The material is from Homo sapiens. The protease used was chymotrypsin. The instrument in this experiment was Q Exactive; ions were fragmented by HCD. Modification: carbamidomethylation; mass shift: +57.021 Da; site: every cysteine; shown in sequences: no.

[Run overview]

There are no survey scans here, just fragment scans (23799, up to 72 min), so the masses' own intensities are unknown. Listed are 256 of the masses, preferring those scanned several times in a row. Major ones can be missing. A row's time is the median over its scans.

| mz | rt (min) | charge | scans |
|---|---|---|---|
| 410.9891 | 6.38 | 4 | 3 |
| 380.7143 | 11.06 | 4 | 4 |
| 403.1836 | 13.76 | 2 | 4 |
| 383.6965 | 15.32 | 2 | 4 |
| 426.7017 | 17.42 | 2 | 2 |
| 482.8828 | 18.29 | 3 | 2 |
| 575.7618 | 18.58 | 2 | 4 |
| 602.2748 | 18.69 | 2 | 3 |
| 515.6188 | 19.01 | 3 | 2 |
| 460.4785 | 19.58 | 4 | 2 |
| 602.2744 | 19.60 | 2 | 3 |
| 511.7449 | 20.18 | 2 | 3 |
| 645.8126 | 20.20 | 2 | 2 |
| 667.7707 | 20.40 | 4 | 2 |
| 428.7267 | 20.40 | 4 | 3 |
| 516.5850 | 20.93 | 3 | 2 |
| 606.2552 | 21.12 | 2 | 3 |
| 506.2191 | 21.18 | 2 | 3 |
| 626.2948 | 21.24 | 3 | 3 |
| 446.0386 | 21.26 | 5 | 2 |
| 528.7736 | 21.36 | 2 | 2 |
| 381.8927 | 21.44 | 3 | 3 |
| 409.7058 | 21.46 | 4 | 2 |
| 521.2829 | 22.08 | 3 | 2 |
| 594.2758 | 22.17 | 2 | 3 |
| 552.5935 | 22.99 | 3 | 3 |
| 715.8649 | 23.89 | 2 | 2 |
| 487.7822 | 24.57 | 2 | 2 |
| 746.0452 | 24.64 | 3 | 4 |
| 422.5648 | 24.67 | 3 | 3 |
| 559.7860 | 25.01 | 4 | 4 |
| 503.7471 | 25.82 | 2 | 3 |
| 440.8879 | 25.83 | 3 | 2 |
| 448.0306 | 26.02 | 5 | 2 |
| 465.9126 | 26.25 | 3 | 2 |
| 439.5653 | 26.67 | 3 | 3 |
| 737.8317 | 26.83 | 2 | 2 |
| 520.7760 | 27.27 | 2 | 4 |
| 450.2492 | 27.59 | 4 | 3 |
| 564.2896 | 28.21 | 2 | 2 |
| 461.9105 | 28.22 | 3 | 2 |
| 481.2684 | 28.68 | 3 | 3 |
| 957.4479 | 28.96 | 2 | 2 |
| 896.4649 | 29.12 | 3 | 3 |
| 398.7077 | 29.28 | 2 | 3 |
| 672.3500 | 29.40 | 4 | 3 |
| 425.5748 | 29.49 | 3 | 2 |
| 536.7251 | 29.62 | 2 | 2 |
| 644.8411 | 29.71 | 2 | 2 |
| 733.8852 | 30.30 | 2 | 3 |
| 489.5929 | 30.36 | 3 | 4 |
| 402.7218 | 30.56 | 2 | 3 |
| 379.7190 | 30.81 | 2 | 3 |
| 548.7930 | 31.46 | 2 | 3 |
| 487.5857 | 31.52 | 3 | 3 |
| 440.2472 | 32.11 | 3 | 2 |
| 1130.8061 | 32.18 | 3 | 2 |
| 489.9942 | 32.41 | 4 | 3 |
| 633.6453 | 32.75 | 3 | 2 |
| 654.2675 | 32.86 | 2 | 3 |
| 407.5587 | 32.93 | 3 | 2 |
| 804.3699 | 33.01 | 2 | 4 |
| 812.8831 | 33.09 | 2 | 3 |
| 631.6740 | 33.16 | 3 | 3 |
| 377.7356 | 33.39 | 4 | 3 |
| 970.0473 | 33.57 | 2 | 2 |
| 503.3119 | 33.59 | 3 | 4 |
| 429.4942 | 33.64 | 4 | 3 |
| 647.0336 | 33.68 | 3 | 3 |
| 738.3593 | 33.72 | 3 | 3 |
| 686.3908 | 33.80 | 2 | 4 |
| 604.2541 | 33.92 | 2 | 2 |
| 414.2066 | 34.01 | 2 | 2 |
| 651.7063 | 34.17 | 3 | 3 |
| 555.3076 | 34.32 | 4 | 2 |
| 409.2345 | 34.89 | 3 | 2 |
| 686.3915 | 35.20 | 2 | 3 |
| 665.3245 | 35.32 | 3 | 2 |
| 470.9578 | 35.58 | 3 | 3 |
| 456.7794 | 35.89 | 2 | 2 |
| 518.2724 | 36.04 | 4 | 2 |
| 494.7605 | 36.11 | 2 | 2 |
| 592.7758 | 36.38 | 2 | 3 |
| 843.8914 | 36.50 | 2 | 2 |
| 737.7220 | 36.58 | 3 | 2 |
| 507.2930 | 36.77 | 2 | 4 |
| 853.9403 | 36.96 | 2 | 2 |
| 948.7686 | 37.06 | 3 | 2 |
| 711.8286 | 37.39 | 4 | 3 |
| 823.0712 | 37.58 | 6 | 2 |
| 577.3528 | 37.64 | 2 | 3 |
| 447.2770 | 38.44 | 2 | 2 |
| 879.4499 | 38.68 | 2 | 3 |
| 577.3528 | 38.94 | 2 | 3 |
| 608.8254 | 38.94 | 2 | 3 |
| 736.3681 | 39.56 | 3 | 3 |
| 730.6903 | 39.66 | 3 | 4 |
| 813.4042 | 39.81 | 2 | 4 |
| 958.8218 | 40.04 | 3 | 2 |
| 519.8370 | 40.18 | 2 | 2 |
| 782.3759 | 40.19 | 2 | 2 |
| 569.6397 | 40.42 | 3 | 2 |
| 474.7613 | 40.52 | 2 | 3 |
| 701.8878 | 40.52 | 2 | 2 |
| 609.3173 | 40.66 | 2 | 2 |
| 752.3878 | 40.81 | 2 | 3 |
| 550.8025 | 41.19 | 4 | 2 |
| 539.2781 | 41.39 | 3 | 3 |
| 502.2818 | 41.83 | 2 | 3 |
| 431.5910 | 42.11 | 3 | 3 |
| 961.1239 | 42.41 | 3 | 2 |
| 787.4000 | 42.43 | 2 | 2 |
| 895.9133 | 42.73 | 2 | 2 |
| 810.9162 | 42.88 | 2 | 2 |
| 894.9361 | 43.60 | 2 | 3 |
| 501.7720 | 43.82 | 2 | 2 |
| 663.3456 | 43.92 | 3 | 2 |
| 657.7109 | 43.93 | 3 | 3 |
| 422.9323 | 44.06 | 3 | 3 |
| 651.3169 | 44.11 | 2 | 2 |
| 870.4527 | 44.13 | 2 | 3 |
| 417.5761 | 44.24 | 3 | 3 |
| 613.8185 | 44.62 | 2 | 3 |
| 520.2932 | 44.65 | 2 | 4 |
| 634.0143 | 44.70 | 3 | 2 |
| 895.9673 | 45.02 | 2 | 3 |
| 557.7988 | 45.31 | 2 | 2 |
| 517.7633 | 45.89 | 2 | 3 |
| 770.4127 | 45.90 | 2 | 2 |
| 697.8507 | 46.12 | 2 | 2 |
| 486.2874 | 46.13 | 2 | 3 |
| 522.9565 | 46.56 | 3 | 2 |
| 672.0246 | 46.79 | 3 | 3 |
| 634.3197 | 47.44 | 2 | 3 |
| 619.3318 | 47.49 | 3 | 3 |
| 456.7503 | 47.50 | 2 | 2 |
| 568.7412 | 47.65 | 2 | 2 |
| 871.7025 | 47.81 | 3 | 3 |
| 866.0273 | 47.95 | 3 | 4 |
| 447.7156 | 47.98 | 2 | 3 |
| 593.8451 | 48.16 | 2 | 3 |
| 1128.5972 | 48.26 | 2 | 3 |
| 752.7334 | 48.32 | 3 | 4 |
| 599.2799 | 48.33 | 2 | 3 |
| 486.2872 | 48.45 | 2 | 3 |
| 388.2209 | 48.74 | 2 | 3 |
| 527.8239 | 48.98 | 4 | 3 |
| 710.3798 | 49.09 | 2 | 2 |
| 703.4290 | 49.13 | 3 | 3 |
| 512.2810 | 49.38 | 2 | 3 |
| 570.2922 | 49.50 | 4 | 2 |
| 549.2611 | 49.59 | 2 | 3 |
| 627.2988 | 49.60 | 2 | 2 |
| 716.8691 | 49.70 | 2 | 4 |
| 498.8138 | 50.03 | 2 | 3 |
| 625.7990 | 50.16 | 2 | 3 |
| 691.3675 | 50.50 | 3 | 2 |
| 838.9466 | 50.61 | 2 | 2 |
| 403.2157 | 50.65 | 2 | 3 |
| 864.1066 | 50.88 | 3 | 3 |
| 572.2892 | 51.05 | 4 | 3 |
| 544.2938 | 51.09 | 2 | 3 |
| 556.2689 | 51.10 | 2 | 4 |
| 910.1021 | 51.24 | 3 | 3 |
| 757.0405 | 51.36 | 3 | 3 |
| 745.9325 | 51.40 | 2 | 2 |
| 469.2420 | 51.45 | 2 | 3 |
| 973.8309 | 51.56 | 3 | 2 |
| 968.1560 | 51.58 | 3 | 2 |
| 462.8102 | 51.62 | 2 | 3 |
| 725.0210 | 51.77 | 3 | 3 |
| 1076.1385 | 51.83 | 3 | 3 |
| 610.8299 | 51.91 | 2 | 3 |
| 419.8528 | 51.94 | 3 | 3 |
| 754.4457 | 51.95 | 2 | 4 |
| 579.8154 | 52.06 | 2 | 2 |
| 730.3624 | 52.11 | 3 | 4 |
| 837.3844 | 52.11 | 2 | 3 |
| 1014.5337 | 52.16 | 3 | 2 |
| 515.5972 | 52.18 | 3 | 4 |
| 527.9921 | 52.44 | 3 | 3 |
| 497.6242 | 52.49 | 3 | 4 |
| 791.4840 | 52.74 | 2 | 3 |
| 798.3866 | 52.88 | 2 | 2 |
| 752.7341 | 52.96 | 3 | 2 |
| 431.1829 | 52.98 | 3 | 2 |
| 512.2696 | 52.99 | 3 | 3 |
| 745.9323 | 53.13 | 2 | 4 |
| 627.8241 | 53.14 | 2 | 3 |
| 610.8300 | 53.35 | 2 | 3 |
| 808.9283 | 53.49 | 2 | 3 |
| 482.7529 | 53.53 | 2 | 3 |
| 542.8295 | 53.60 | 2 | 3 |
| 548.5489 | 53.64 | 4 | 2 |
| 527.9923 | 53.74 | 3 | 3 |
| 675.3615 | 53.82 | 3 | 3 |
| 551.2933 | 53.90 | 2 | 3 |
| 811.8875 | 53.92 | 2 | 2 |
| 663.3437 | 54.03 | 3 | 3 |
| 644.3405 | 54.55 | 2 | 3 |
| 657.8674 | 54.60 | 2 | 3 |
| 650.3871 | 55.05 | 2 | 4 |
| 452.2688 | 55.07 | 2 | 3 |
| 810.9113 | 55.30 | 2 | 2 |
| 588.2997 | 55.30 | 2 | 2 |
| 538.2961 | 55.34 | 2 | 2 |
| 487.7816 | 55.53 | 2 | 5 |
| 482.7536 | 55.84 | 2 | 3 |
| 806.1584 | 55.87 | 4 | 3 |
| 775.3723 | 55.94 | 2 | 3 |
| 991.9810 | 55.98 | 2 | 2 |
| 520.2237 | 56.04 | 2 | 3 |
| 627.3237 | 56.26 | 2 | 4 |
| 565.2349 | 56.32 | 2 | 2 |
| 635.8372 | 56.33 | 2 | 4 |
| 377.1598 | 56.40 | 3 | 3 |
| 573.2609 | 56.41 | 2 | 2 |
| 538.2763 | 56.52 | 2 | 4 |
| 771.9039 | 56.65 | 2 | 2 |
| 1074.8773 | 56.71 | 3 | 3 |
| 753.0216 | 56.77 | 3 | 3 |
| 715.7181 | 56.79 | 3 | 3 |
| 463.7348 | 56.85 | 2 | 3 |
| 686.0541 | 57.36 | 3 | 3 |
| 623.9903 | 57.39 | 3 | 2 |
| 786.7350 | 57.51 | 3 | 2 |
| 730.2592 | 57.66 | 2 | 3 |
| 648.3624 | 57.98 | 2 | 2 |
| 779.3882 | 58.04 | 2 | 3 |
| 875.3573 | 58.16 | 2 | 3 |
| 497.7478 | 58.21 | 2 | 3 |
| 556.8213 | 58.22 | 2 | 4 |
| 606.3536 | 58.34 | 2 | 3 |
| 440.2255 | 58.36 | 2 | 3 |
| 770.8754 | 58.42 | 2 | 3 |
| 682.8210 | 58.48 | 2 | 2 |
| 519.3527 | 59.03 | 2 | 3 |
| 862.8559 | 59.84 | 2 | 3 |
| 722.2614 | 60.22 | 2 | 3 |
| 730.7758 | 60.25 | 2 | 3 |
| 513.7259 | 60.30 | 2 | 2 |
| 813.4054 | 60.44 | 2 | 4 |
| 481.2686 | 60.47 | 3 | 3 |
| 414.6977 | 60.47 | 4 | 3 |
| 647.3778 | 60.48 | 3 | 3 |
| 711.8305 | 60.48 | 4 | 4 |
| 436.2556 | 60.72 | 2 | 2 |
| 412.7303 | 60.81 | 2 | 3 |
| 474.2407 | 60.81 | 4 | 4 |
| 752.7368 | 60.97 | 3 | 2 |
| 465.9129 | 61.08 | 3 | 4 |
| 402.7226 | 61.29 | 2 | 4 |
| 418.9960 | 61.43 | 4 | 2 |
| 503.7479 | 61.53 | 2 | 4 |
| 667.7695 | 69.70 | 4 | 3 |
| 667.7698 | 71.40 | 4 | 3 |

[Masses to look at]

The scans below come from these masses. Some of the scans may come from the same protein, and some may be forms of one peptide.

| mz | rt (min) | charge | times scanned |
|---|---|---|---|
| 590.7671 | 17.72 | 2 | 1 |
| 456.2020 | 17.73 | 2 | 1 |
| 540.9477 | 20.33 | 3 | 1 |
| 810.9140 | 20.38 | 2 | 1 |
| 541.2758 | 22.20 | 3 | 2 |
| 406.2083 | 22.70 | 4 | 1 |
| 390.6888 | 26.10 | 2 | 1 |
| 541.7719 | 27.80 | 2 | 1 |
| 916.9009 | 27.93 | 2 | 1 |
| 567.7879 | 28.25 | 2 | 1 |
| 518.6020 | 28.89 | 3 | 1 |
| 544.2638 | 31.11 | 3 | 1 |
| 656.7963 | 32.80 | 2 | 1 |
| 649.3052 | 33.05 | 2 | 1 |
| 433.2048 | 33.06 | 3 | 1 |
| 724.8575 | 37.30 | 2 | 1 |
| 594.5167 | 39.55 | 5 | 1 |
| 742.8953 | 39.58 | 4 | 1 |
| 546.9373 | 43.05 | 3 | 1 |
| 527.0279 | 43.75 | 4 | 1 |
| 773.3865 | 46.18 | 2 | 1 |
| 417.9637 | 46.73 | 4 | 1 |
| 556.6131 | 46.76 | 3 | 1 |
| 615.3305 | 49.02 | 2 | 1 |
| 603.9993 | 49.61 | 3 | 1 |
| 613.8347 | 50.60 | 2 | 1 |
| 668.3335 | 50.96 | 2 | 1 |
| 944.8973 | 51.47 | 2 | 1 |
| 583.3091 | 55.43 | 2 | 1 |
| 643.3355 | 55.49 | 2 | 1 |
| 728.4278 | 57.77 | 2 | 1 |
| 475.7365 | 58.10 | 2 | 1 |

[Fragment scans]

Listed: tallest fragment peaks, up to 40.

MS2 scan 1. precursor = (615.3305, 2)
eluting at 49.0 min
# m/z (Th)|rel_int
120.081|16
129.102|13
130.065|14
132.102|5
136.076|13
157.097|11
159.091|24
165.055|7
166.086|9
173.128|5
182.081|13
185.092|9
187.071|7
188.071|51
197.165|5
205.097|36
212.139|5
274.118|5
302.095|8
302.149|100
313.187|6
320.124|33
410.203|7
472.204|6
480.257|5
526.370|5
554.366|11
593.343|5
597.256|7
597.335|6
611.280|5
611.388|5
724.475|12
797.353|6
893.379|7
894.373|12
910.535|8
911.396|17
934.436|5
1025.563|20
Fragment matches:
ion	m/z
y1	205.097
y2	320.124
b5	554.366
b6	611.388
b7	724.475
b9	910.535
b10	1025.563
a5	526.370
IQA internal	313.187
imm. W	159.091
Peptide call: KIQALGLGEDW
Confidence: 0.99
Source protein: Procollagen-lysine,2-oxoglutarate 5-dioxygenase 1 (PLOD1, Q02809)

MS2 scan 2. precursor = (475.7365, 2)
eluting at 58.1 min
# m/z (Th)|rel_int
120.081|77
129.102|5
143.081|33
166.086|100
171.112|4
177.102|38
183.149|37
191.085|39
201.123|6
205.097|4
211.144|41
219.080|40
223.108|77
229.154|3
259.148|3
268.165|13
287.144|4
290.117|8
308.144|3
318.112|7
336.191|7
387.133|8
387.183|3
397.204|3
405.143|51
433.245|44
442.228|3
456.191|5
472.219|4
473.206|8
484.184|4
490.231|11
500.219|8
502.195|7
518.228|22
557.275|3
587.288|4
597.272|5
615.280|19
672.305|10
Fragment matches:
ion	m/z
y1	166.086
y2	223.108
y3	336.191
y4	433.245
b2	219.080
b3	290.117
b4	405.143
b5	518.228
b6	615.280
y2-H2O	205.097
b4-H2O	387.133
b5-H2O	500.219
b6-H2O	597.272
a2	191.085
a5	490.231
a6	587.288
LG internal	171.112
IP-CO internal	183.149
IP internal	211.144
PLG internal	268.165
MAD internal	318.112
imm. F	120.081
Peptide call: SMADIPLGF
Confidence: 0.99
Source protein: 60S ribosome subunit biogenesis protein NIP7 homolog (NIP7, Q9Y221)

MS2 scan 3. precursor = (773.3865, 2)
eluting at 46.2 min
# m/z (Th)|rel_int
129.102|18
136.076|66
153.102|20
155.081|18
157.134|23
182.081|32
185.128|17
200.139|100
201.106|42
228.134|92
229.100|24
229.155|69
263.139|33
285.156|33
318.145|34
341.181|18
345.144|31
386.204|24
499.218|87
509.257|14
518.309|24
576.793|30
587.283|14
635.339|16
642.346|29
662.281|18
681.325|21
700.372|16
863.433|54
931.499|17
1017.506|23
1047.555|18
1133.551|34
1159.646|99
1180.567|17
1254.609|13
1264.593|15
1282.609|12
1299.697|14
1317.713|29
Fragment matches:
ion	m/z
y1	182.081
y2	345.144
y4	499.218
y5	662.281
y9	1133.551
y10	1264.593
y11²⁺	681.325
b2	185.128
b7²⁺	386.204
b9	1047.555
a2	157.134
YPG internal	318.145
PMTEK internal	587.283
PMTEKL internal	700.372
imm. Y	136.076
Peptide call: IAPMTEKLYPGYY
Confidence: 0.99
Source protein: Procollagen-lysine,2-oxoglutarate 5-dioxygenase 1 (PLOD1, Q02809)

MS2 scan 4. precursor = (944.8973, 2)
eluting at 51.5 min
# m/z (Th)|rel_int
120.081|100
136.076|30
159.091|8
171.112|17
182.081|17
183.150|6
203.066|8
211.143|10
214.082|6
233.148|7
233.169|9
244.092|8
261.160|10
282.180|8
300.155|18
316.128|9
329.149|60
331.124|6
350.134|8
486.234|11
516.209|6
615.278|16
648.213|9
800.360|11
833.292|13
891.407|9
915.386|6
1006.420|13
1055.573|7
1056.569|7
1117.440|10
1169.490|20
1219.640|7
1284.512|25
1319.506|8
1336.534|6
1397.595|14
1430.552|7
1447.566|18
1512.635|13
Fragment matches:
ion	m/z
y1	182.081
y2	329.149
b2	171.112
b3	300.155
b4	486.234
b5	615.278
b7	800.360
b8	915.386
b10	1117.440
b12	1319.506
b13	1447.566
b13-NH3	1430.552
DS internal	203.066
QD internal	244.092
LF internal	261.160
EW internal	316.128
QDS internal	331.124
AEWE internal	516.209
imm. F	120.081
imm. Y	136.076
imm. W	159.091
Peptide call: VAEWEGQDSDSDQLFY
Confidence: 0.99
Source protein: Procollagen-lysine,2-oxoglutarate 5-dioxygenase 1 (PLOD1, Q02809)

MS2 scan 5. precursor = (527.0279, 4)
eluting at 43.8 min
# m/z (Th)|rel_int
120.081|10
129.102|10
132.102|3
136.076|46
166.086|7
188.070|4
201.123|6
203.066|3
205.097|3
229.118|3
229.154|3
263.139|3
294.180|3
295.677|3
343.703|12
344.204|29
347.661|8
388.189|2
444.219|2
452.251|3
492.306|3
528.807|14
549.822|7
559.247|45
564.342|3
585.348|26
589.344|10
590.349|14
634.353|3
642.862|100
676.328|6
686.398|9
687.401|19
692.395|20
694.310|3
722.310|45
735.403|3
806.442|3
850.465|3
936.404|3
Fragment matches:
ion	m/z
y1	205.097
y9²⁺	528.807
y10²⁺	585.348
y11²⁺	642.862
y12²⁺	692.395
b4	444.219
b5	559.247
b6	722.310
b8	936.404
y11-NH3²⁺	634.353
DI-CO internal	201.123
DI internal	229.118
YV internal	263.139
imm. Y	136.076
Peptide call: ARSEDYVDIVQGRRVGVW
Confidence: 0.90
Source protein: Procollagen-lysine,2-oxoglutarate 5-dioxygenase 1 (PLOD1, Q02809)

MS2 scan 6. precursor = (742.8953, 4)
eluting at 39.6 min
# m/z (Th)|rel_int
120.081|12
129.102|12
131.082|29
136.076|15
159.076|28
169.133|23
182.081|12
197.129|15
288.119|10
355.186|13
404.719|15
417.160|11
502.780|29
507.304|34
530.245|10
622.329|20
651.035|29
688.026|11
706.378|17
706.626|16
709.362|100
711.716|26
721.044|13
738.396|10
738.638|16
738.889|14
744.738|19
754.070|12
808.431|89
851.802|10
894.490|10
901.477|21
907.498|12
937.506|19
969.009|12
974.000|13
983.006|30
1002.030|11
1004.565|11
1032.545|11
Fragment matches:
ion	m/z
y4	507.304
y5	622.329
y6	709.362
y6²⁺	355.186
y7	808.431
y7²⁺	404.719
y8	907.498
y9²⁺	502.780
y16³⁺	651.035
y22³⁺	894.490
y23³⁺	937.506
b2	159.076
b3	288.119
b4	417.160
b5	530.245
b15²⁺	901.477
b16²⁺	983.006
b17³⁺	688.026
b18³⁺	721.044
b19³⁺	754.070
b16-H2O²⁺	974.000
a2	131.082
p-H2O⁴⁺	738.396
p-NH3⁴⁺	738.638
PV-CO internal	169.133
PV internal	197.129
imm. F	120.081
imm. Y	136.076
p-NH3⁴⁺ 13C	738.889
Peptide call: SAEELIYPDRRLETKYPVVSDGKRF
Confidence: 0.99
Source protein: Procollagen-lysine,2-oxoglutarate 5-dioxygenase 1 (PLOD1, Q02809)

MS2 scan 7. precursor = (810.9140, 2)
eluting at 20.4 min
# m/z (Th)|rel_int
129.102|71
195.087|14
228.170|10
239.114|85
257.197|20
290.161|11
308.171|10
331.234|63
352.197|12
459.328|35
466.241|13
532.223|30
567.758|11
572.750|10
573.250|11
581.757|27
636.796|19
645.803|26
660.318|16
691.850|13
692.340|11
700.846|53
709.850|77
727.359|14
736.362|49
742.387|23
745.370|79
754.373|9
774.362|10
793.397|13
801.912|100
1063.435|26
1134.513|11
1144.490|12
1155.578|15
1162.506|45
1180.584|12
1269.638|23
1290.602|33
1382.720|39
Fragment matches:
ion	m/z
y3	331.234
y4	459.328
y11	1269.638
y12	1382.720
y13²⁺	742.387
b2	239.114
b3	352.197
b4	466.241
b6	660.318
b7	774.362
b9	1063.435
b9²⁺	532.223
b10	1162.506
b10²⁺	581.757
b11	1290.602
b11²⁺	645.803
b12²⁺	709.850
b13²⁺	745.370
b10-H2O	1144.490
b10-H2O²⁺	572.750
b11-H2O²⁺	636.796
b12-H2O²⁺	700.846
b13-H2O²⁺	736.362
a10	1134.513
p-H2O²⁺	801.912
GH internal	195.087
VK internal	228.170
KK internal	257.197
b10-H2O²⁺ 13C	573.250
Peptide call: HTINGHNCEVKKAL
Confidence: 0.99
Source protein: Heterogeneous nuclear ribonucleoprotein A3 (HNRNPA3, P51991)

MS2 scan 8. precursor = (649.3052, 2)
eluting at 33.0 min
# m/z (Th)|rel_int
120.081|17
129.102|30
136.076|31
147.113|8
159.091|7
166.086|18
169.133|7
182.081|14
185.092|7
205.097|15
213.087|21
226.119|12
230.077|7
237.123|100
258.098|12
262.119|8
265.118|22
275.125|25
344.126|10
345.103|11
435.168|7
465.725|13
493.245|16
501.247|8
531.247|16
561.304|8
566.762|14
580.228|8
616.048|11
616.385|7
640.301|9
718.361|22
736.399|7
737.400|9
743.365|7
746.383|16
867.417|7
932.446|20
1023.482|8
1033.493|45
Fragment matches:
ion	m/z
y1	166.086
y2	237.123
y9	1023.482
b2	275.125
b6	718.361
b8²⁺	465.725
b9²⁺	531.247
b10²⁺	566.762
p-H2O²⁺	640.301
PDM internal	344.126
imm. F	120.081
Peptide call: HHSKLDPDMAF
Confidence: 0.90
Source protein: Procollagen-lysine,2-oxoglutarate 5-dioxygenase 1 (PLOD1, Q02809)

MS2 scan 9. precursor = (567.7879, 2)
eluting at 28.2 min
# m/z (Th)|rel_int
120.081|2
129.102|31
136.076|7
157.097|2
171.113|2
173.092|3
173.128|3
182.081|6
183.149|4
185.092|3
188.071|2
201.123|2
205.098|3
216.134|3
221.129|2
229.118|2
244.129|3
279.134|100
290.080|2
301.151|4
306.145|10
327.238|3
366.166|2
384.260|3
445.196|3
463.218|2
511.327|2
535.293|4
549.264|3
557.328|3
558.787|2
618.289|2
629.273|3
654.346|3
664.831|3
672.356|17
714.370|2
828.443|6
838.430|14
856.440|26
Fragment matches:
ion	m/z
y1	182.081
y2	279.134
y3	366.166
y4	463.218
b3	327.238
b5	557.328
b6	672.356
b8	856.440
b6-H2O	654.346
b8-H2O	838.430
a8	828.443
p-H2O²⁺	558.787
PS-CO internal	157.097
PS internal	185.092
VE-CO internal	201.123
VE internal	229.118
imm. Y	136.076
Peptide call: KVVETDPSPY
Confidence: 0.99
Source protein: Transitional endoplasmic reticulum ATPase (VCP, P55072)

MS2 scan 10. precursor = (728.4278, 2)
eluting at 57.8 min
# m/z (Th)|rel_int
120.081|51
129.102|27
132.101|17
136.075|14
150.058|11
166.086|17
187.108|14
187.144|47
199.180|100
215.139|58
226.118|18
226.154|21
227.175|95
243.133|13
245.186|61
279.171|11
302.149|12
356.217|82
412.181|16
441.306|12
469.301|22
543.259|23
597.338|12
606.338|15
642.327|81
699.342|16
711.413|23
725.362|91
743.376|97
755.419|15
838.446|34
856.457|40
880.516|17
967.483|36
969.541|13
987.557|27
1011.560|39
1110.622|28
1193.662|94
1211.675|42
Fragment matches:
ion	m/z
y1	132.101
y2	245.186
y9	987.557
b2	227.175
b3	356.217
b4	469.301
b8	880.516
b9	1011.560
b10	1110.622
b11	1211.675
b11²⁺	606.338
y9-H2O	969.541
b11-H2O	1193.662
b11-H2O²⁺	597.338
a2	199.180
a4	441.306
TI-CO internal	187.144
TI internal	215.139
PK internal	226.154
LE internal	243.133
PKGEM internal	543.259
PKGEMV internal	642.327
Peptide call: LLEIPKGEMVTIL
Confidence: 0.99
Source protein: Tight junction protein 2 (TJP2, Q9UDY2)

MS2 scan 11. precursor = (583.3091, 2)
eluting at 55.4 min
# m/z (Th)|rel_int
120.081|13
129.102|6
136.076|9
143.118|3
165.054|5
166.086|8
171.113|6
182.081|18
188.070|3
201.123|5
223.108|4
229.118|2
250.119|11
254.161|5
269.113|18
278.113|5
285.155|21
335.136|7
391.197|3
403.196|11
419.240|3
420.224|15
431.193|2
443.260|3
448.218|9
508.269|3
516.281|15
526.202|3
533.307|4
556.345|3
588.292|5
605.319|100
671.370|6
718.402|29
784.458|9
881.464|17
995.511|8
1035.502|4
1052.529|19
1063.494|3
Fragment matches:
ion	m/z
y3	508.269
y4	605.319
y5	718.402
y6	881.464
y7	995.511
y8	1052.529
b2	171.113
b3	285.155
b4	448.218
y4-NH3	588.292
y8-NH3	1035.502
b4-NH3	431.193
a2	143.118
a4	420.224
NY-CO internal	250.119
PR internal	254.161
NY internal	278.113
GNY internal	335.136
NYI internal	391.197
imm. F	120.081
imm. Y	136.076
Peptide call: LGNYIPRFW
Confidence: 0.99
Source protein: Procollagen-lysine,2-oxoglutarate 5-dioxygenase 1 (PLOD1, Q02809)

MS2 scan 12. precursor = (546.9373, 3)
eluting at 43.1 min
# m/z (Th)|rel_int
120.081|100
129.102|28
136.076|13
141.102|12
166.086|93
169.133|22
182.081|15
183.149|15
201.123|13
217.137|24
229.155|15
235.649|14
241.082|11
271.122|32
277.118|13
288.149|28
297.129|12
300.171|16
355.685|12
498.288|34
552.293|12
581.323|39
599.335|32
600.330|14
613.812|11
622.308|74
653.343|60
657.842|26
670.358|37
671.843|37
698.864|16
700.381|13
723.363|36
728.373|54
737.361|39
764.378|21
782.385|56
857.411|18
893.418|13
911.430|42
Fragment matches:
ion	m/z
y1	166.086
y2	297.129
y4	552.293
y5	653.343
y6	782.385
y7	911.430
b2	288.149
b4	498.288
b5	599.335
b5²⁺	300.171
b6	728.373
b7	857.411
b10²⁺	622.308
b11²⁺	671.843
b12²⁺	737.361
y6-H2O	764.378
y7-H2O	893.418
b2-NH3	271.122
b5-H2O	581.323
b6-H2O²⁺	355.685
a6	700.381
imm. F	120.081
Peptide call: MRPLTEEETRVMF
Confidence: 0.99
Source protein: 60S ribosome subunit biogenesis protein NIP7 homolog (NIP7, Q9Y221)

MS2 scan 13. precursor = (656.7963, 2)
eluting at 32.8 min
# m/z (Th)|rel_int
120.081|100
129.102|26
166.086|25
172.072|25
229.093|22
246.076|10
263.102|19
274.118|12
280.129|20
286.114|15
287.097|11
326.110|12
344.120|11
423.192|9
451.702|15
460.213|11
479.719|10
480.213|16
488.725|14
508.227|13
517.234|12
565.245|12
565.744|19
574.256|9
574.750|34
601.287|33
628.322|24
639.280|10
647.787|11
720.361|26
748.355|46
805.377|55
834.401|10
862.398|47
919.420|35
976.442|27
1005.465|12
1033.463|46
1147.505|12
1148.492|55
Fragment matches:
ion	m/z
y1	166.086
y2	280.129
b6	601.287
b7	748.355
b8	805.377
b9	862.398
b10	919.420
b10²⁺	460.213
b11	976.442
b11²⁺	488.725
b12	1033.463
b12²⁺	517.234
b13	1147.505
b13²⁺	574.256
y2-NH3	263.102
b9-NH3²⁺	423.192
b10-NH3²⁺	451.702
b11-H2O²⁺	479.719
b11-NH3²⁺	480.213
b12-H2O²⁺	508.227
b13-NH3²⁺	565.744
a7	720.361
a9	834.401
a12	1005.465
p-H2O²⁺	647.787
GN internal	172.072
GGN internal	229.093
GGGN internal	286.114
imm. F	120.081
Peptide call: MGR[Dimethyl]GGNFGGGGGNF
Confidence: 0.80
Source protein: Heterogeneous nuclear ribonucleoprotein A3 (HNRNPA3, P51991), if the peptide is right

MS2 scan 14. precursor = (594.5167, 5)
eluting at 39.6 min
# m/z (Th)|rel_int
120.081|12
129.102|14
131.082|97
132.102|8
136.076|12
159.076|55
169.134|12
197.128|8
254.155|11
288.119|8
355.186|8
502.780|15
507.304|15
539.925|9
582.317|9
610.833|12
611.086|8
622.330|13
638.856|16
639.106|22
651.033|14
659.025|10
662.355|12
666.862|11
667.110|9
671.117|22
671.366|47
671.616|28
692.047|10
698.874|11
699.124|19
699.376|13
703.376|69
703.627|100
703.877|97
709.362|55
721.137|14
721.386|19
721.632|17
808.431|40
The same neutral mass as scan 6, at another charge and at about the same time. Recurring here: that scan's b3, y4, y5, y6, y6²⁺, y7, y9²⁺ and y16³⁺.
Fragment matches:
ion	m/z
y4	507.304
y4²⁺	254.155
y5	622.330
y6	709.362
y6²⁺	355.186
y7	808.431
y9²⁺	502.780
y16³⁺	651.033
b2	159.076
b3	288.119
a2	131.082
imm. F	120.081
imm. Y	136.076
Peptide call: SAEELIYPDRRLETKYPVVSDGKRF
Confidence: 0.90
Source protein: Procollagen-lysine,2-oxoglutarate 5-dioxygenase 1 (PLOD1, Q02809)

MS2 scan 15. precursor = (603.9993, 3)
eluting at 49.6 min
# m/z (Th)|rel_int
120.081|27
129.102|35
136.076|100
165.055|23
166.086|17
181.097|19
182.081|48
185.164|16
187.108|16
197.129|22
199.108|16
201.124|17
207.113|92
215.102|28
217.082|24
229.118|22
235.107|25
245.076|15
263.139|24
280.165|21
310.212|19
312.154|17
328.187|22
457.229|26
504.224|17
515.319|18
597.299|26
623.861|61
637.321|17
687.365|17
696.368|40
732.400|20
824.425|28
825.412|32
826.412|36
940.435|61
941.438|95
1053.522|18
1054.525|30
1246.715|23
Fragment matches:
ion	m/z
y5	515.319
y7	687.365
y8	824.425
y12	1246.715
y12²⁺	623.861
b2	235.107
a2	207.113
LPV internal	310.212
imm. Y	136.076
Peptide call: AYDTLPVLIHGN[Deamidated]GPTKL
Confidence: 0.90
Source protein: Procollagen-lysine,2-oxoglutarate 5-dioxygenase 1 (PLOD1, Q02809)

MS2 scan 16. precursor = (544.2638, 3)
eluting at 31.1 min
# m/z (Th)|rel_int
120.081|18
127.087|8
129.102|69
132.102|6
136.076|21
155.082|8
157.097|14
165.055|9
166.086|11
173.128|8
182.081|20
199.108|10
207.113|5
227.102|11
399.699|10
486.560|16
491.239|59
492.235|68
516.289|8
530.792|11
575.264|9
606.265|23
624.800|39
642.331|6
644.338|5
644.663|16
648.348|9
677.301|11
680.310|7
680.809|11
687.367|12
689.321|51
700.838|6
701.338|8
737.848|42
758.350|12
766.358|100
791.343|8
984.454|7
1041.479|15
Fragment matches:
ion	m/z
y4	491.239
y5	606.265
y6	677.301
y7	791.343
y10²⁺	575.264
y11²⁺	624.800
y12²⁺	689.321
y13²⁺	737.848
y13³⁺	492.235
y14²⁺	766.358
b2	157.097
y12-H2O²⁺	680.310
y12-NH3²⁺	680.809
a2	129.102
GP-CO internal	127.087
GP internal	155.082
PE-CO internal	199.108
PE internal	227.102
Peptide call: VGPEVRMANADARNM
Confidence: 0.99
Source protein: Procollagen-lysine,2-oxoglutarate 5-dioxygenase 1 (PLOD1, Q02809)

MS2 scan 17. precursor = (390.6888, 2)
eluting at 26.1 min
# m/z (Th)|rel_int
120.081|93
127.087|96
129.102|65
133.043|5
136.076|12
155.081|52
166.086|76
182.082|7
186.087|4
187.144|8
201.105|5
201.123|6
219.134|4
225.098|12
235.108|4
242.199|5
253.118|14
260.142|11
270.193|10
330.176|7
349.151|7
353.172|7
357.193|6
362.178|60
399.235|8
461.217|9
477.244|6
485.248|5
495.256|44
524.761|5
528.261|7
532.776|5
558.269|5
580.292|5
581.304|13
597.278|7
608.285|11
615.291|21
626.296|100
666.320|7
Fragment matches:
ion	m/z
y1	166.086
y2	253.118
y5	495.256
y6	626.296
y7²⁺	362.178
b2	155.081
b6	528.261
b7	615.291
y2-H2O	235.108
y4-H2O	349.151
y5-H2O	477.244
y6-H2O	608.285
y7-H2O²⁺	353.172
b7-H2O	597.278
a2	127.087
MK internal	260.142
KGGS internal	330.176
PMK internal	357.193
PMKGGS internal	558.269
imm. F	120.081
Peptide call: GPMKGGSF
Confidence: 0.99
Source protein: Heterogeneous nuclear ribonucleoprotein A3 (HNRNPA3, P51991)

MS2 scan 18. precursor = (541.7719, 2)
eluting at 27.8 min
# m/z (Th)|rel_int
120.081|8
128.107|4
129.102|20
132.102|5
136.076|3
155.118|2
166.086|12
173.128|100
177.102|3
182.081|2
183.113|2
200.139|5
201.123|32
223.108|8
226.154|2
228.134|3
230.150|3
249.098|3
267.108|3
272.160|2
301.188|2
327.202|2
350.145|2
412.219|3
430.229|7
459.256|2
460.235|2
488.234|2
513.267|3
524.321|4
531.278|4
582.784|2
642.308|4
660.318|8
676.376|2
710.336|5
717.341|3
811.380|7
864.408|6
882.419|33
Fragment matches:
ion	m/z
y1	166.086
y2	223.108
y6	710.336
y7	811.380
y8	882.419
b2	201.123
b3	272.160
y8-H2O	864.408
b2-H2O	183.113
a2	173.128
TK internal	230.150
ATK internal	301.188
ATKE internal	430.229
KETE internal	488.234
imm. F	120.081
Peptide call: TVATKETEGF
Confidence: 0.99
Source protein: Procollagen-lysine,2-oxoglutarate 5-dioxygenase 1 (PLOD1, Q02809)

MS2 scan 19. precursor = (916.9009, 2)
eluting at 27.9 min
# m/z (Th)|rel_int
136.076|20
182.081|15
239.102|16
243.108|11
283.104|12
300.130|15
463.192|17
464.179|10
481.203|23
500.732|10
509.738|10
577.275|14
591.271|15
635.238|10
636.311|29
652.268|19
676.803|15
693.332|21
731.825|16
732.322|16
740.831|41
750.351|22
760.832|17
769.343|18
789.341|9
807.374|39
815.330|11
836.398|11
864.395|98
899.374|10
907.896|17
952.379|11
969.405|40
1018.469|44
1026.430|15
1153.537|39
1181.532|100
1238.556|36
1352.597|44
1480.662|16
Fragment matches:
ion	m/z
y1	182.081
y2	239.102
y5	481.203
y7	652.268
y8	815.330
y10	969.405
y11	1026.430
b6	636.311
b7	693.332
b8	750.351
b9	807.374
b10	864.395
b12	1018.469
b12²⁺	509.738
b13	1181.532
b13²⁺	591.271
b14	1238.556
b15	1352.597
b15²⁺	676.803
b16	1480.662
b16²⁺	740.831
b17²⁺	769.343
y5-NH3	464.179
y7-NH3	635.238
y10-NH3	952.379
b12-H2O²⁺	500.732
b16-H2O²⁺	731.825
b16-NH3²⁺	732.322
b17-NH3²⁺	760.832
b18-NH3²⁺	789.341
a10	836.398
a13	1153.537
p-H2O²⁺	907.896
NQ internal	243.108
GNQ internal	300.130
YGNQ internal	463.192
imm. Y	136.076
Peptide call: SSR[Dimethyl]GGYGGGGPGYGNQGGGY
Confidence: 0.80
Source protein: Heterogeneous nuclear ribonucleoprotein A3 (HNRNPA3, P51991), if the peptide is right

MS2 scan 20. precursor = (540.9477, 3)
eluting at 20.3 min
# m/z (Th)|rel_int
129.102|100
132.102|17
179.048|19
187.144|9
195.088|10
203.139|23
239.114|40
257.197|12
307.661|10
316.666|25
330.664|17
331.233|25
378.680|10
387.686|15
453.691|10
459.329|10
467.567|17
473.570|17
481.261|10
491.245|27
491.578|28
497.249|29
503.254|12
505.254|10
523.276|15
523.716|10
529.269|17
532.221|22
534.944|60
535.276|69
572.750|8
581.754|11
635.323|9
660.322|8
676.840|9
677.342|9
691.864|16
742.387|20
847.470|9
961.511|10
The same neutral mass as scan 7, in a different charge state and at about the same time. Shared peaks include scan 7's b2, b6, b9²⁺, b10²⁺, y3, y4 and y13²⁺.
Fragment matches:
ion	m/z
y1	132.102
y2	203.139
y3	331.233
y4	459.329
y7	847.470
y8	961.511
y8²⁺	481.261
y11²⁺	635.323
y12²⁺	691.864
y13²⁺	742.387
b2	239.114
b6	660.322
b6²⁺	330.664
b7²⁺	387.686
b9²⁺	532.221
b10²⁺	581.754
b5-H2O	505.254
b7-H2O²⁺	378.680
b10-H2O²⁺	572.750
p-H2O³⁺	534.944
p-NH3³⁺	535.276
GH internal	195.088
KK internal	257.197
Peptide call: HTINGHNCEVKKAL
Confidence: 0.99
Source protein: Heterogeneous nuclear ribonucleoprotein A3 (HNRNPA3, P51991)

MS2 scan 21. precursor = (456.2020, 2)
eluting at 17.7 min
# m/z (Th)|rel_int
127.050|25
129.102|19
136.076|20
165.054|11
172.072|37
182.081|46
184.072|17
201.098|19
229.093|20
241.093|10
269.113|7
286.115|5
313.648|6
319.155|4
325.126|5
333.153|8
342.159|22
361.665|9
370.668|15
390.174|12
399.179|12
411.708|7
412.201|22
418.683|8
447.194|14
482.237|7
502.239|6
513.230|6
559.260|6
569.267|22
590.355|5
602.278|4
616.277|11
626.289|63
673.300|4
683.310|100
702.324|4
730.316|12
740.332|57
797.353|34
Fragment matches:
ion	m/z
y1	182.081
y2	269.113
y4	482.237
y5	569.267
y6	626.289
y6²⁺	313.648
y7	683.310
y7²⁺	342.159
y8	740.332
y8²⁺	370.668
y9	797.353
y9²⁺	399.179
b3	172.072
b4	229.093
b5	286.115
b10	730.316
y7-H2O²⁺	333.153
y8-H2O²⁺	361.665
y9-H2O²⁺	390.174
y10-H2O²⁺	418.683
b6-H2O	325.126
a4	201.098
a10	702.324
p-H2O²⁺	447.194
imm. Y	136.076
Peptide call: GGGGGGSRGSY
Confidence: 0.99
Source protein: Heterogeneous nuclear ribonucleoprotein A3 (HNRNPA3, P51991)

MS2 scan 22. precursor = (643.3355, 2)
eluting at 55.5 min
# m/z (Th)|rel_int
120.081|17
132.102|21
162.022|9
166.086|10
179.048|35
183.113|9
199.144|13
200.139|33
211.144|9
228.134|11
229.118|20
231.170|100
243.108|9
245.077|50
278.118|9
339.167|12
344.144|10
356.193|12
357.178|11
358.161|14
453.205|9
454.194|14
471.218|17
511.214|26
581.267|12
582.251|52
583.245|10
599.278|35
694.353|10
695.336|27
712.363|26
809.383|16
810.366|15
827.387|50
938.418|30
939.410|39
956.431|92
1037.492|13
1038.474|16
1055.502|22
Fragment matches:
ion	m/z
y1	132.102
y2	231.170
b2	243.108
b3	356.193
b4	471.218
b6	599.278
b7	712.363
b8	827.387
b9	956.431
b10	1055.502
b3-NH3	339.167
b4-H2O	453.205
b4-NH3	454.194
b5-NH3	511.214
b6-H2O	581.267
b6-NH3	582.251
b7-H2O	694.353
b7-NH3	695.336
b8-H2O	809.383
b8-NH3	810.366
b9-H2O	938.418
b9-NH3	939.410
b10-H2O	1037.492
b10-NH3	1038.474
VV internal	199.144
NL-CO internal	200.139
NL internal	228.134
LD internal	229.118
DE internal	245.077
DEV internal	344.144
LDGA internal	357.178
LDE internal	358.161
Peptide call: QNLDGALDEVVL
Confidence: 0.99
Source protein: Procollagen-lysine,2-oxoglutarate 5-dioxygenase 1 (PLOD1, Q02809)

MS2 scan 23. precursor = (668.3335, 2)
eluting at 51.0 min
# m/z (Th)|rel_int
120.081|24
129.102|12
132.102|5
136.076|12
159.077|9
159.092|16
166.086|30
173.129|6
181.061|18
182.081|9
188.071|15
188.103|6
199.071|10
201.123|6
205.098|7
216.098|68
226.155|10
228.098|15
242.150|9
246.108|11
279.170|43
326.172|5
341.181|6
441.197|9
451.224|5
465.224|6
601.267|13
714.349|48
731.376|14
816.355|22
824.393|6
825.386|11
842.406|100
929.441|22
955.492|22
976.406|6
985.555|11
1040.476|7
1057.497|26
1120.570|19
Fragment matches:
ion	m/z
y1	166.086
y2	279.170
y9	1120.570
b2	216.098
b7	816.355
b8	929.441
b8²⁺	465.224
b9	1057.497
b2-NH3	199.071
b9-NH3	1040.476
a2	188.103
PK internal	226.155
LQ internal	242.150
PKMDE internal	601.267
PKMDEL internal	714.349
imm. F	120.081
Peptide call: SQPKMDELQLF
Confidence: 0.99
Source protein: Transitional endoplasmic reticulum ATPase (VCP, P55072)

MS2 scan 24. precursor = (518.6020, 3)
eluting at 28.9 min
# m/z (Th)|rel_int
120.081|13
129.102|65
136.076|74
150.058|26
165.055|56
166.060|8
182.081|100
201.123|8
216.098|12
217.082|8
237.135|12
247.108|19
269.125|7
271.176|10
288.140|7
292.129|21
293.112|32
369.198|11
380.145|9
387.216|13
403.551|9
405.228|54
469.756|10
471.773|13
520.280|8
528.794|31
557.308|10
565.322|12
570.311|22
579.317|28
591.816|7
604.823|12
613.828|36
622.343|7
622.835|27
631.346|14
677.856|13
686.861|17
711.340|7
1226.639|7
Fragment matches:
ion	m/z
y1	182.081
b9²⁺	471.773
b10²⁺	528.794
b11²⁺	579.317
b12²⁺	622.835
b13²⁺	686.861
y2-H2O	292.129
y2-NH3	293.112
y3-NH3	380.145
b10-NH3²⁺	520.280
b11-H2O²⁺	570.311
b12-H2O	1226.639
b12-H2O²⁺	613.828
b13-H2O²⁺	677.856
NT internal	216.098
imm. Y	136.076
Peptide call: KSGLGRITENTSQY
Confidence: 0.90
Source protein: 60S ribosome subunit biogenesis protein NIP7 homolog (NIP7, Q9Y221)

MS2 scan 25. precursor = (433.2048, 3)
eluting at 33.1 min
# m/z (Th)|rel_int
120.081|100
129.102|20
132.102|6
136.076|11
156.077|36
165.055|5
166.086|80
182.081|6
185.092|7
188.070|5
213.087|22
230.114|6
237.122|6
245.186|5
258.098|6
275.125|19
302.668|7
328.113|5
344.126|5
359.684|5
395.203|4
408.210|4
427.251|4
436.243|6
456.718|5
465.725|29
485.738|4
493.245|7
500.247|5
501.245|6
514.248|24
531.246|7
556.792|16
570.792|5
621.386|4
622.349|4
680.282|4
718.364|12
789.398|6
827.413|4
Same neutral mass as scan 8, in a different charge state and at about the same time. Shared peaks include scan 8's b2, b6, b8²⁺, b9²⁺, y1 and y2.
Fragment matches:
ion	m/z
y1	166.086
y2	237.122
b2	275.125
b6	718.364
b6²⁺	359.684
b7²⁺	408.210
b8²⁺	465.725
b9²⁺	531.246
b8-H2O²⁺	456.718
DP-CO internal	185.092
DP internal	213.087
DPD internal	328.113
PDM internal	344.126
imm. F	120.081
Peptide call: HHSKLDPDMAF
Confidence: 0.95
Source protein: Procollagen-lysine,2-oxoglutarate 5-dioxygenase 1 (PLOD1, Q02809)

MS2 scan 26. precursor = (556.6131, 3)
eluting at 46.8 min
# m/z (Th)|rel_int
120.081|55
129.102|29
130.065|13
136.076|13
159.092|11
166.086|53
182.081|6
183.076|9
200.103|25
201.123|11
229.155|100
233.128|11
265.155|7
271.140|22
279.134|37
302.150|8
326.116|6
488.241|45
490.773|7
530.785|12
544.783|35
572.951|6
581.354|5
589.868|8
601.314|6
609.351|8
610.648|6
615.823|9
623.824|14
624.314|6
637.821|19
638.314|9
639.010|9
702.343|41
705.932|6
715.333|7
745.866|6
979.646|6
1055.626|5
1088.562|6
Fragment matches:
ion	m/z
y1	166.086
y2	265.155
b5	609.351
b8²⁺	488.241
b9	1088.562
b9²⁺	544.783
b10²⁺	637.821
b11²⁺	702.343
a5	581.354
imm. F	120.081
imm. W	159.092
Peptide call: RTTHLHNDLWEVF
Confidence: 0.99
Source protein: Procollagen-lysine,2-oxoglutarate 5-dioxygenase 1 (PLOD1, Q02809)

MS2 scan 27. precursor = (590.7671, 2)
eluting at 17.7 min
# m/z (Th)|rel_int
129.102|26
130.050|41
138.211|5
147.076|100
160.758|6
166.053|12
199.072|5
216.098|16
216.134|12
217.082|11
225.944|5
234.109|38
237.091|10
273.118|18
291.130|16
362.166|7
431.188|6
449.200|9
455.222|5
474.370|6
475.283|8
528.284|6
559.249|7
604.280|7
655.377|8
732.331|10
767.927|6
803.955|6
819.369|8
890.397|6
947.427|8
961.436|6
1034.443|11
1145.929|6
Fragment matches:
ion	m/z
y1	147.076
y2	234.109
y3	291.130
y4	362.166
y5	449.200
b2	216.134
b5	604.280
b6	732.331
b7	819.369
b8	890.397
b9	947.427
b10	1034.443
y1-NH3	130.050
y2-H2O	216.098
y2-NH3	217.082
y3-H2O	273.118
y5-H2O	431.188
y6-H2O	559.249
b4-H2O	455.222
Peptide call: SKQEMQSAGSQ
Confidence: 0.98
Source protein: Heterogeneous nuclear ribonucleoprotein A3 (HNRNPA3, P51991)

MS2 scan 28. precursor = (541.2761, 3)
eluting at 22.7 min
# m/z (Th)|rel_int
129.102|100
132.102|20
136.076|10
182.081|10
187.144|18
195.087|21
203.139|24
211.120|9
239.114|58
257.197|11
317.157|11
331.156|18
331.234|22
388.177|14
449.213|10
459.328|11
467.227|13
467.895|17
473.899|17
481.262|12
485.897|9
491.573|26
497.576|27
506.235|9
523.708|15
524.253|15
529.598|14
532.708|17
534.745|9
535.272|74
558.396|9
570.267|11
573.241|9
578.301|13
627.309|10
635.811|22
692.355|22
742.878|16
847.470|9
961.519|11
Relative to scan 20, this peptide measures about 0.99 Da heavier. Shared peaks include that scan's b2, y1, y2, y3, y4, y7, y8 and y8²⁺. Shifted by that mass, divided by the ion's charge: that scan's b6²⁺ to 331.156, b7²⁺ to 388.177, b9²⁺ to 532.708, y11²⁺ to 635.811, y12²⁺ to 692.355.
Fragment matches:
ion	m/z
y1	132.102
y2	203.139
y3	331.234
y4	459.328
y5	558.396
y7	847.470
y8	961.519
y8²⁺	481.262
y10²⁺	578.301
y11²⁺	635.811
y12²⁺	692.355
y13²⁺	742.878
b2	239.114
b4	467.227
b6²⁺	331.156
b7²⁺	388.177
b9²⁺	532.708
b4-H2O	449.213
b5-H2O	506.235
b9-H2O²⁺	523.708
b10-H2O²⁺	573.241
a2	211.120
p-H2O³⁺	535.272
GH internal	195.087
KK internal	257.197
Peptide call: HTIN[Deamidated]GHNCEVKKAL
Confidence: 0.99
Source protein: Heterogeneous nuclear ribonucleoprotein A3 (HNRNPA3, P51991)

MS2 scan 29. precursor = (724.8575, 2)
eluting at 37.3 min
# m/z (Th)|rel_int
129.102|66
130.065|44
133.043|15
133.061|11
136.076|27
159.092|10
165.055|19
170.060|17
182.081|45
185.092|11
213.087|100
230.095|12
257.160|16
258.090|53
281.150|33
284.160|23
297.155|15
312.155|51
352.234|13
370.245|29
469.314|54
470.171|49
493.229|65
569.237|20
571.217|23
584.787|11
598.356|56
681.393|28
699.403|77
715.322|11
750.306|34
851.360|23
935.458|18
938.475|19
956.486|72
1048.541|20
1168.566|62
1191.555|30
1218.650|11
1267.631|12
Fragment matches:
ion	m/z
y1	182.081
y2	281.150
y4	493.229
y6	750.306
y7	851.360
b3	257.160
b4	370.245
b5	469.314
b6	598.356
b7	699.403
b9	956.486
b11	1168.566
b11²⁺	584.787
b12	1267.631
b4-H2O	352.234
b7-H2O	681.393
b9-H2O	938.475
PD-CO internal	185.092
PD internal	213.087
PC-CO internal	230.095
PC internal	258.090
PDV internal	312.155
PCPD internal	470.171
PCPDV internal	569.237
imm. C(cam)	133.043
imm. Y	136.076
Peptide call: AGKLVETPCPDVY
Confidence: 0.99
Source protein: Procollagen-lysine,2-oxoglutarate 5-dioxygenase 1 (PLOD1, Q02809)

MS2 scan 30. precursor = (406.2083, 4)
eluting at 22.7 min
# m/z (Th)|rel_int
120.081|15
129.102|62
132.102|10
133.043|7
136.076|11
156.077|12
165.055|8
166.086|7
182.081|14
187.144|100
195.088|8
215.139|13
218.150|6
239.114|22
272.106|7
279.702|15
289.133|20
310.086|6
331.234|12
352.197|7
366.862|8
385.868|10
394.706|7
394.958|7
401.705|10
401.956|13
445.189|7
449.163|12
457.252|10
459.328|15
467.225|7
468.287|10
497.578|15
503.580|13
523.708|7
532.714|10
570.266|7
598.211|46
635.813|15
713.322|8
Same neutral mass as scan 28, in a different charge state and at about the same time. Recurring here: that scan's b2, b4, b9²⁺, y1, y3, y4 and y11²⁺.
Fragment matches:
ion	m/z
y1	132.102
y3	331.234
y4	459.328
y5²⁺	279.702
y9³⁺	366.862
y10³⁺	385.868
y11²⁺	635.813
b2	239.114
b3	352.197
b4	467.225
b9²⁺	532.714
b13³⁺	497.578
b9-H2O²⁺	523.708
p-H2O⁴⁺	401.705
p-NH3⁴⁺	401.956
imm. C(cam)	133.043
Peptide call: HTIN[Deamidated]GHNCEVKKAL
Confidence: 0.95
Source protein: Heterogeneous nuclear ribonucleoprotein A3 (HNRNPA3, P51991)

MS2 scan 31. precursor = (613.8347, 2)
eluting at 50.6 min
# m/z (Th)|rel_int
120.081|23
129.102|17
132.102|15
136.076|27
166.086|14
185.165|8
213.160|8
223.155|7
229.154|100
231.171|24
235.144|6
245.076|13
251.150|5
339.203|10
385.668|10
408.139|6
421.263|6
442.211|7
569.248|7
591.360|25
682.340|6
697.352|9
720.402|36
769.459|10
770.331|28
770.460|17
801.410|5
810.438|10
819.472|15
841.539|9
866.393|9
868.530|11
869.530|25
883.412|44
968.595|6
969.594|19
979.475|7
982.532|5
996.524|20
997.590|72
Fragment matches:
ion	m/z
y1	132.102
y2	231.171
b7	770.331
b7²⁺	385.668
b8	883.412
b8²⁺	442.211
y2-H2O	213.160
b8-NH3	866.393
b9-NH3	979.475
PEDNLL internal	682.340
Peptide call: DAKPEDNLLVL
Confidence: 0.80
Source protein: Procollagen-lysine,2-oxoglutarate 5-dioxygenase 1 (PLOD1, Q02809), if the peptide is right

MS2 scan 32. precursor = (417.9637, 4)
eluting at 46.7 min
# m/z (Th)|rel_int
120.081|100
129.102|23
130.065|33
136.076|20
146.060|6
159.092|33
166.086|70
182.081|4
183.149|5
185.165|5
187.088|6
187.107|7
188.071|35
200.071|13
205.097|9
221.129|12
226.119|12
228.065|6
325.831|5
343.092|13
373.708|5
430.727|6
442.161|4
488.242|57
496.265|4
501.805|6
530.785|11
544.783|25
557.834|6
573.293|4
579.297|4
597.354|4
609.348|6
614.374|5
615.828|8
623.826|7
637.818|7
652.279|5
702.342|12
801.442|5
Fragment matches:
ion	m/z
y1	166.086
b4	496.265
b5	609.348
b6²⁺	373.708
b7²⁺	430.727
b8²⁺	488.242
b8³⁺	325.831
b9²⁺	544.783
b10²⁺	637.818
b11²⁺	702.342
imm. F	120.081
imm. W	159.092
Peptide call: RTTHLHNDLWEVF with an M+1 precursor
Confidence: 0.99
Source protein: Procollagen-lysine,2-oxoglutarate 5-dioxygenase 1 (PLOD1, Q02809)

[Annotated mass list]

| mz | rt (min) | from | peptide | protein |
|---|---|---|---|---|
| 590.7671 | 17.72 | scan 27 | SKQEMQSAGSQ | HNRNPA3 |
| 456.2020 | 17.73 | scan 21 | GGGGGGSRGSY | HNRNPA3 |
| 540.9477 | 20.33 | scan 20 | HTINGHNCEVKKAL | HNRNPA3 |
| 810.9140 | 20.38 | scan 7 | HTINGHNCEVKKAL | HNRNPA3 |
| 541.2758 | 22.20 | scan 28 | HTIN[Deamidated]GHNCEVKKAL | HNRNPA3 |
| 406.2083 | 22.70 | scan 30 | HTIN[Deamidated]GHNCEVKKAL | HNRNPA3 |
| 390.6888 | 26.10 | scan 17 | GPMKGGSF | HNRNPA3 |
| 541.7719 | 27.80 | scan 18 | TVATKETEGF | PLOD1 |
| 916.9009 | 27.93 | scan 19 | SSR[Dimethyl]GGYGGGGPGYGNQGGGY (uncertain) | HNRNPA3, if the peptide is right |
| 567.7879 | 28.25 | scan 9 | KVVETDPSPY | VCP |
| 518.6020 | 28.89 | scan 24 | KSGLGRITENTSQY | NIP7 |
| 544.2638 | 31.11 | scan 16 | VGPEVRMANADARNM | PLOD1 |
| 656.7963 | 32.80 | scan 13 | MGR[Dimethyl]GGNFGGGGGNF (uncertain) | HNRNPA3, if the peptide is right |
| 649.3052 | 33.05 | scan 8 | HHSKLDPDMAF | PLOD1 |
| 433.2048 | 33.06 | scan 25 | HHSKLDPDMAF | PLOD1 |
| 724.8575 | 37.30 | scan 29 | AGKLVETPCPDVY | PLOD1 |
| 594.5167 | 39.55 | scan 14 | SAEELIYPDRRLETKYPVVSDGKRF | PLOD1 |
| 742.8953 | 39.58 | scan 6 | SAEELIYPDRRLETKYPVVSDGKRF | PLOD1 |
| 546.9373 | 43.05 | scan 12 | MRPLTEEETRVMF | NIP7 |
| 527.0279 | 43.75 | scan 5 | ARSEDYVDIVQGRRVGVW | PLOD1 |
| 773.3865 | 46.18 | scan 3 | IAPMTEKLYPGYY | PLOD1 |
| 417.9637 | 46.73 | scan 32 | RTTHLHNDLWEVF with an M+1 precursor | PLOD1 |
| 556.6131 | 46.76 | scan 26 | RTTHLHNDLWEVF | PLOD1 |
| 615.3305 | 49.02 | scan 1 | KIQALGLGEDW | PLOD1 |
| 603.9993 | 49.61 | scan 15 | AYDTLPVLIHGN[Deamidated]GPTKL | PLOD1 |
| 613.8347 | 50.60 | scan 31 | DAKPEDNLLVL (uncertain) | PLOD1, if the peptide is right |
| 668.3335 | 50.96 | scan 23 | SQPKMDELQLF | VCP |
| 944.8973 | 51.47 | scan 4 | VAEWEGQDSDSDQLFY | PLOD1 |
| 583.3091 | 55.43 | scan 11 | LGNYIPRFW | PLOD1 |
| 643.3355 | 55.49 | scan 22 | QNLDGALDEVVL | PLOD1 |
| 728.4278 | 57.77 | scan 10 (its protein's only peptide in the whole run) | LLEIPKGEMVTIL | TJP2 (rests on one peptide) |
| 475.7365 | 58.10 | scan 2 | SMADIPLGF | NIP7 |

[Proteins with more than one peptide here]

- Scans 1, 3, 4, 5, 6, 8, 11, 14, 15, 16, 18, 22, 25, 26, 29 and 32: 13 peptides of Procollagen-lysine,2-oxoglutarate 5-dioxygenase 1 (PLOD1, Q02809). These scans cover residues 32-41, 54-64, 127-151, 168-183, 208-219, 232-248, 253-261, 350-364, 429-446, 473-483, 512-524, 544-556 and 620-632 of its 727 residues. Scan 31 may belong here too.
- Scans 2, 12 and 24: 3 peptides of 60S ribosome subunit biogenesis protein NIP7 homolog (NIP7, Q9Y221). These scans cover residues 1-13, 115-128 and 135-143 of its 180 residues.
- Scans 7, 17, 20, 21, 27, 28 and 30: 4 peptides of Heterogeneous nuclear ribonucleoprotein A3 (HNRNPA3, P51991). These scans cover residues 189-213, 250-260 and 344-351 of its 378 residues. Scans 13 and 19 may belong here too.
- Scans 9 and 23: 2 peptides of Transitional endoplasmic reticulum ATPase (VCP, P55072). These scans cover residues 42-52 and 164-173 of its 806 residues.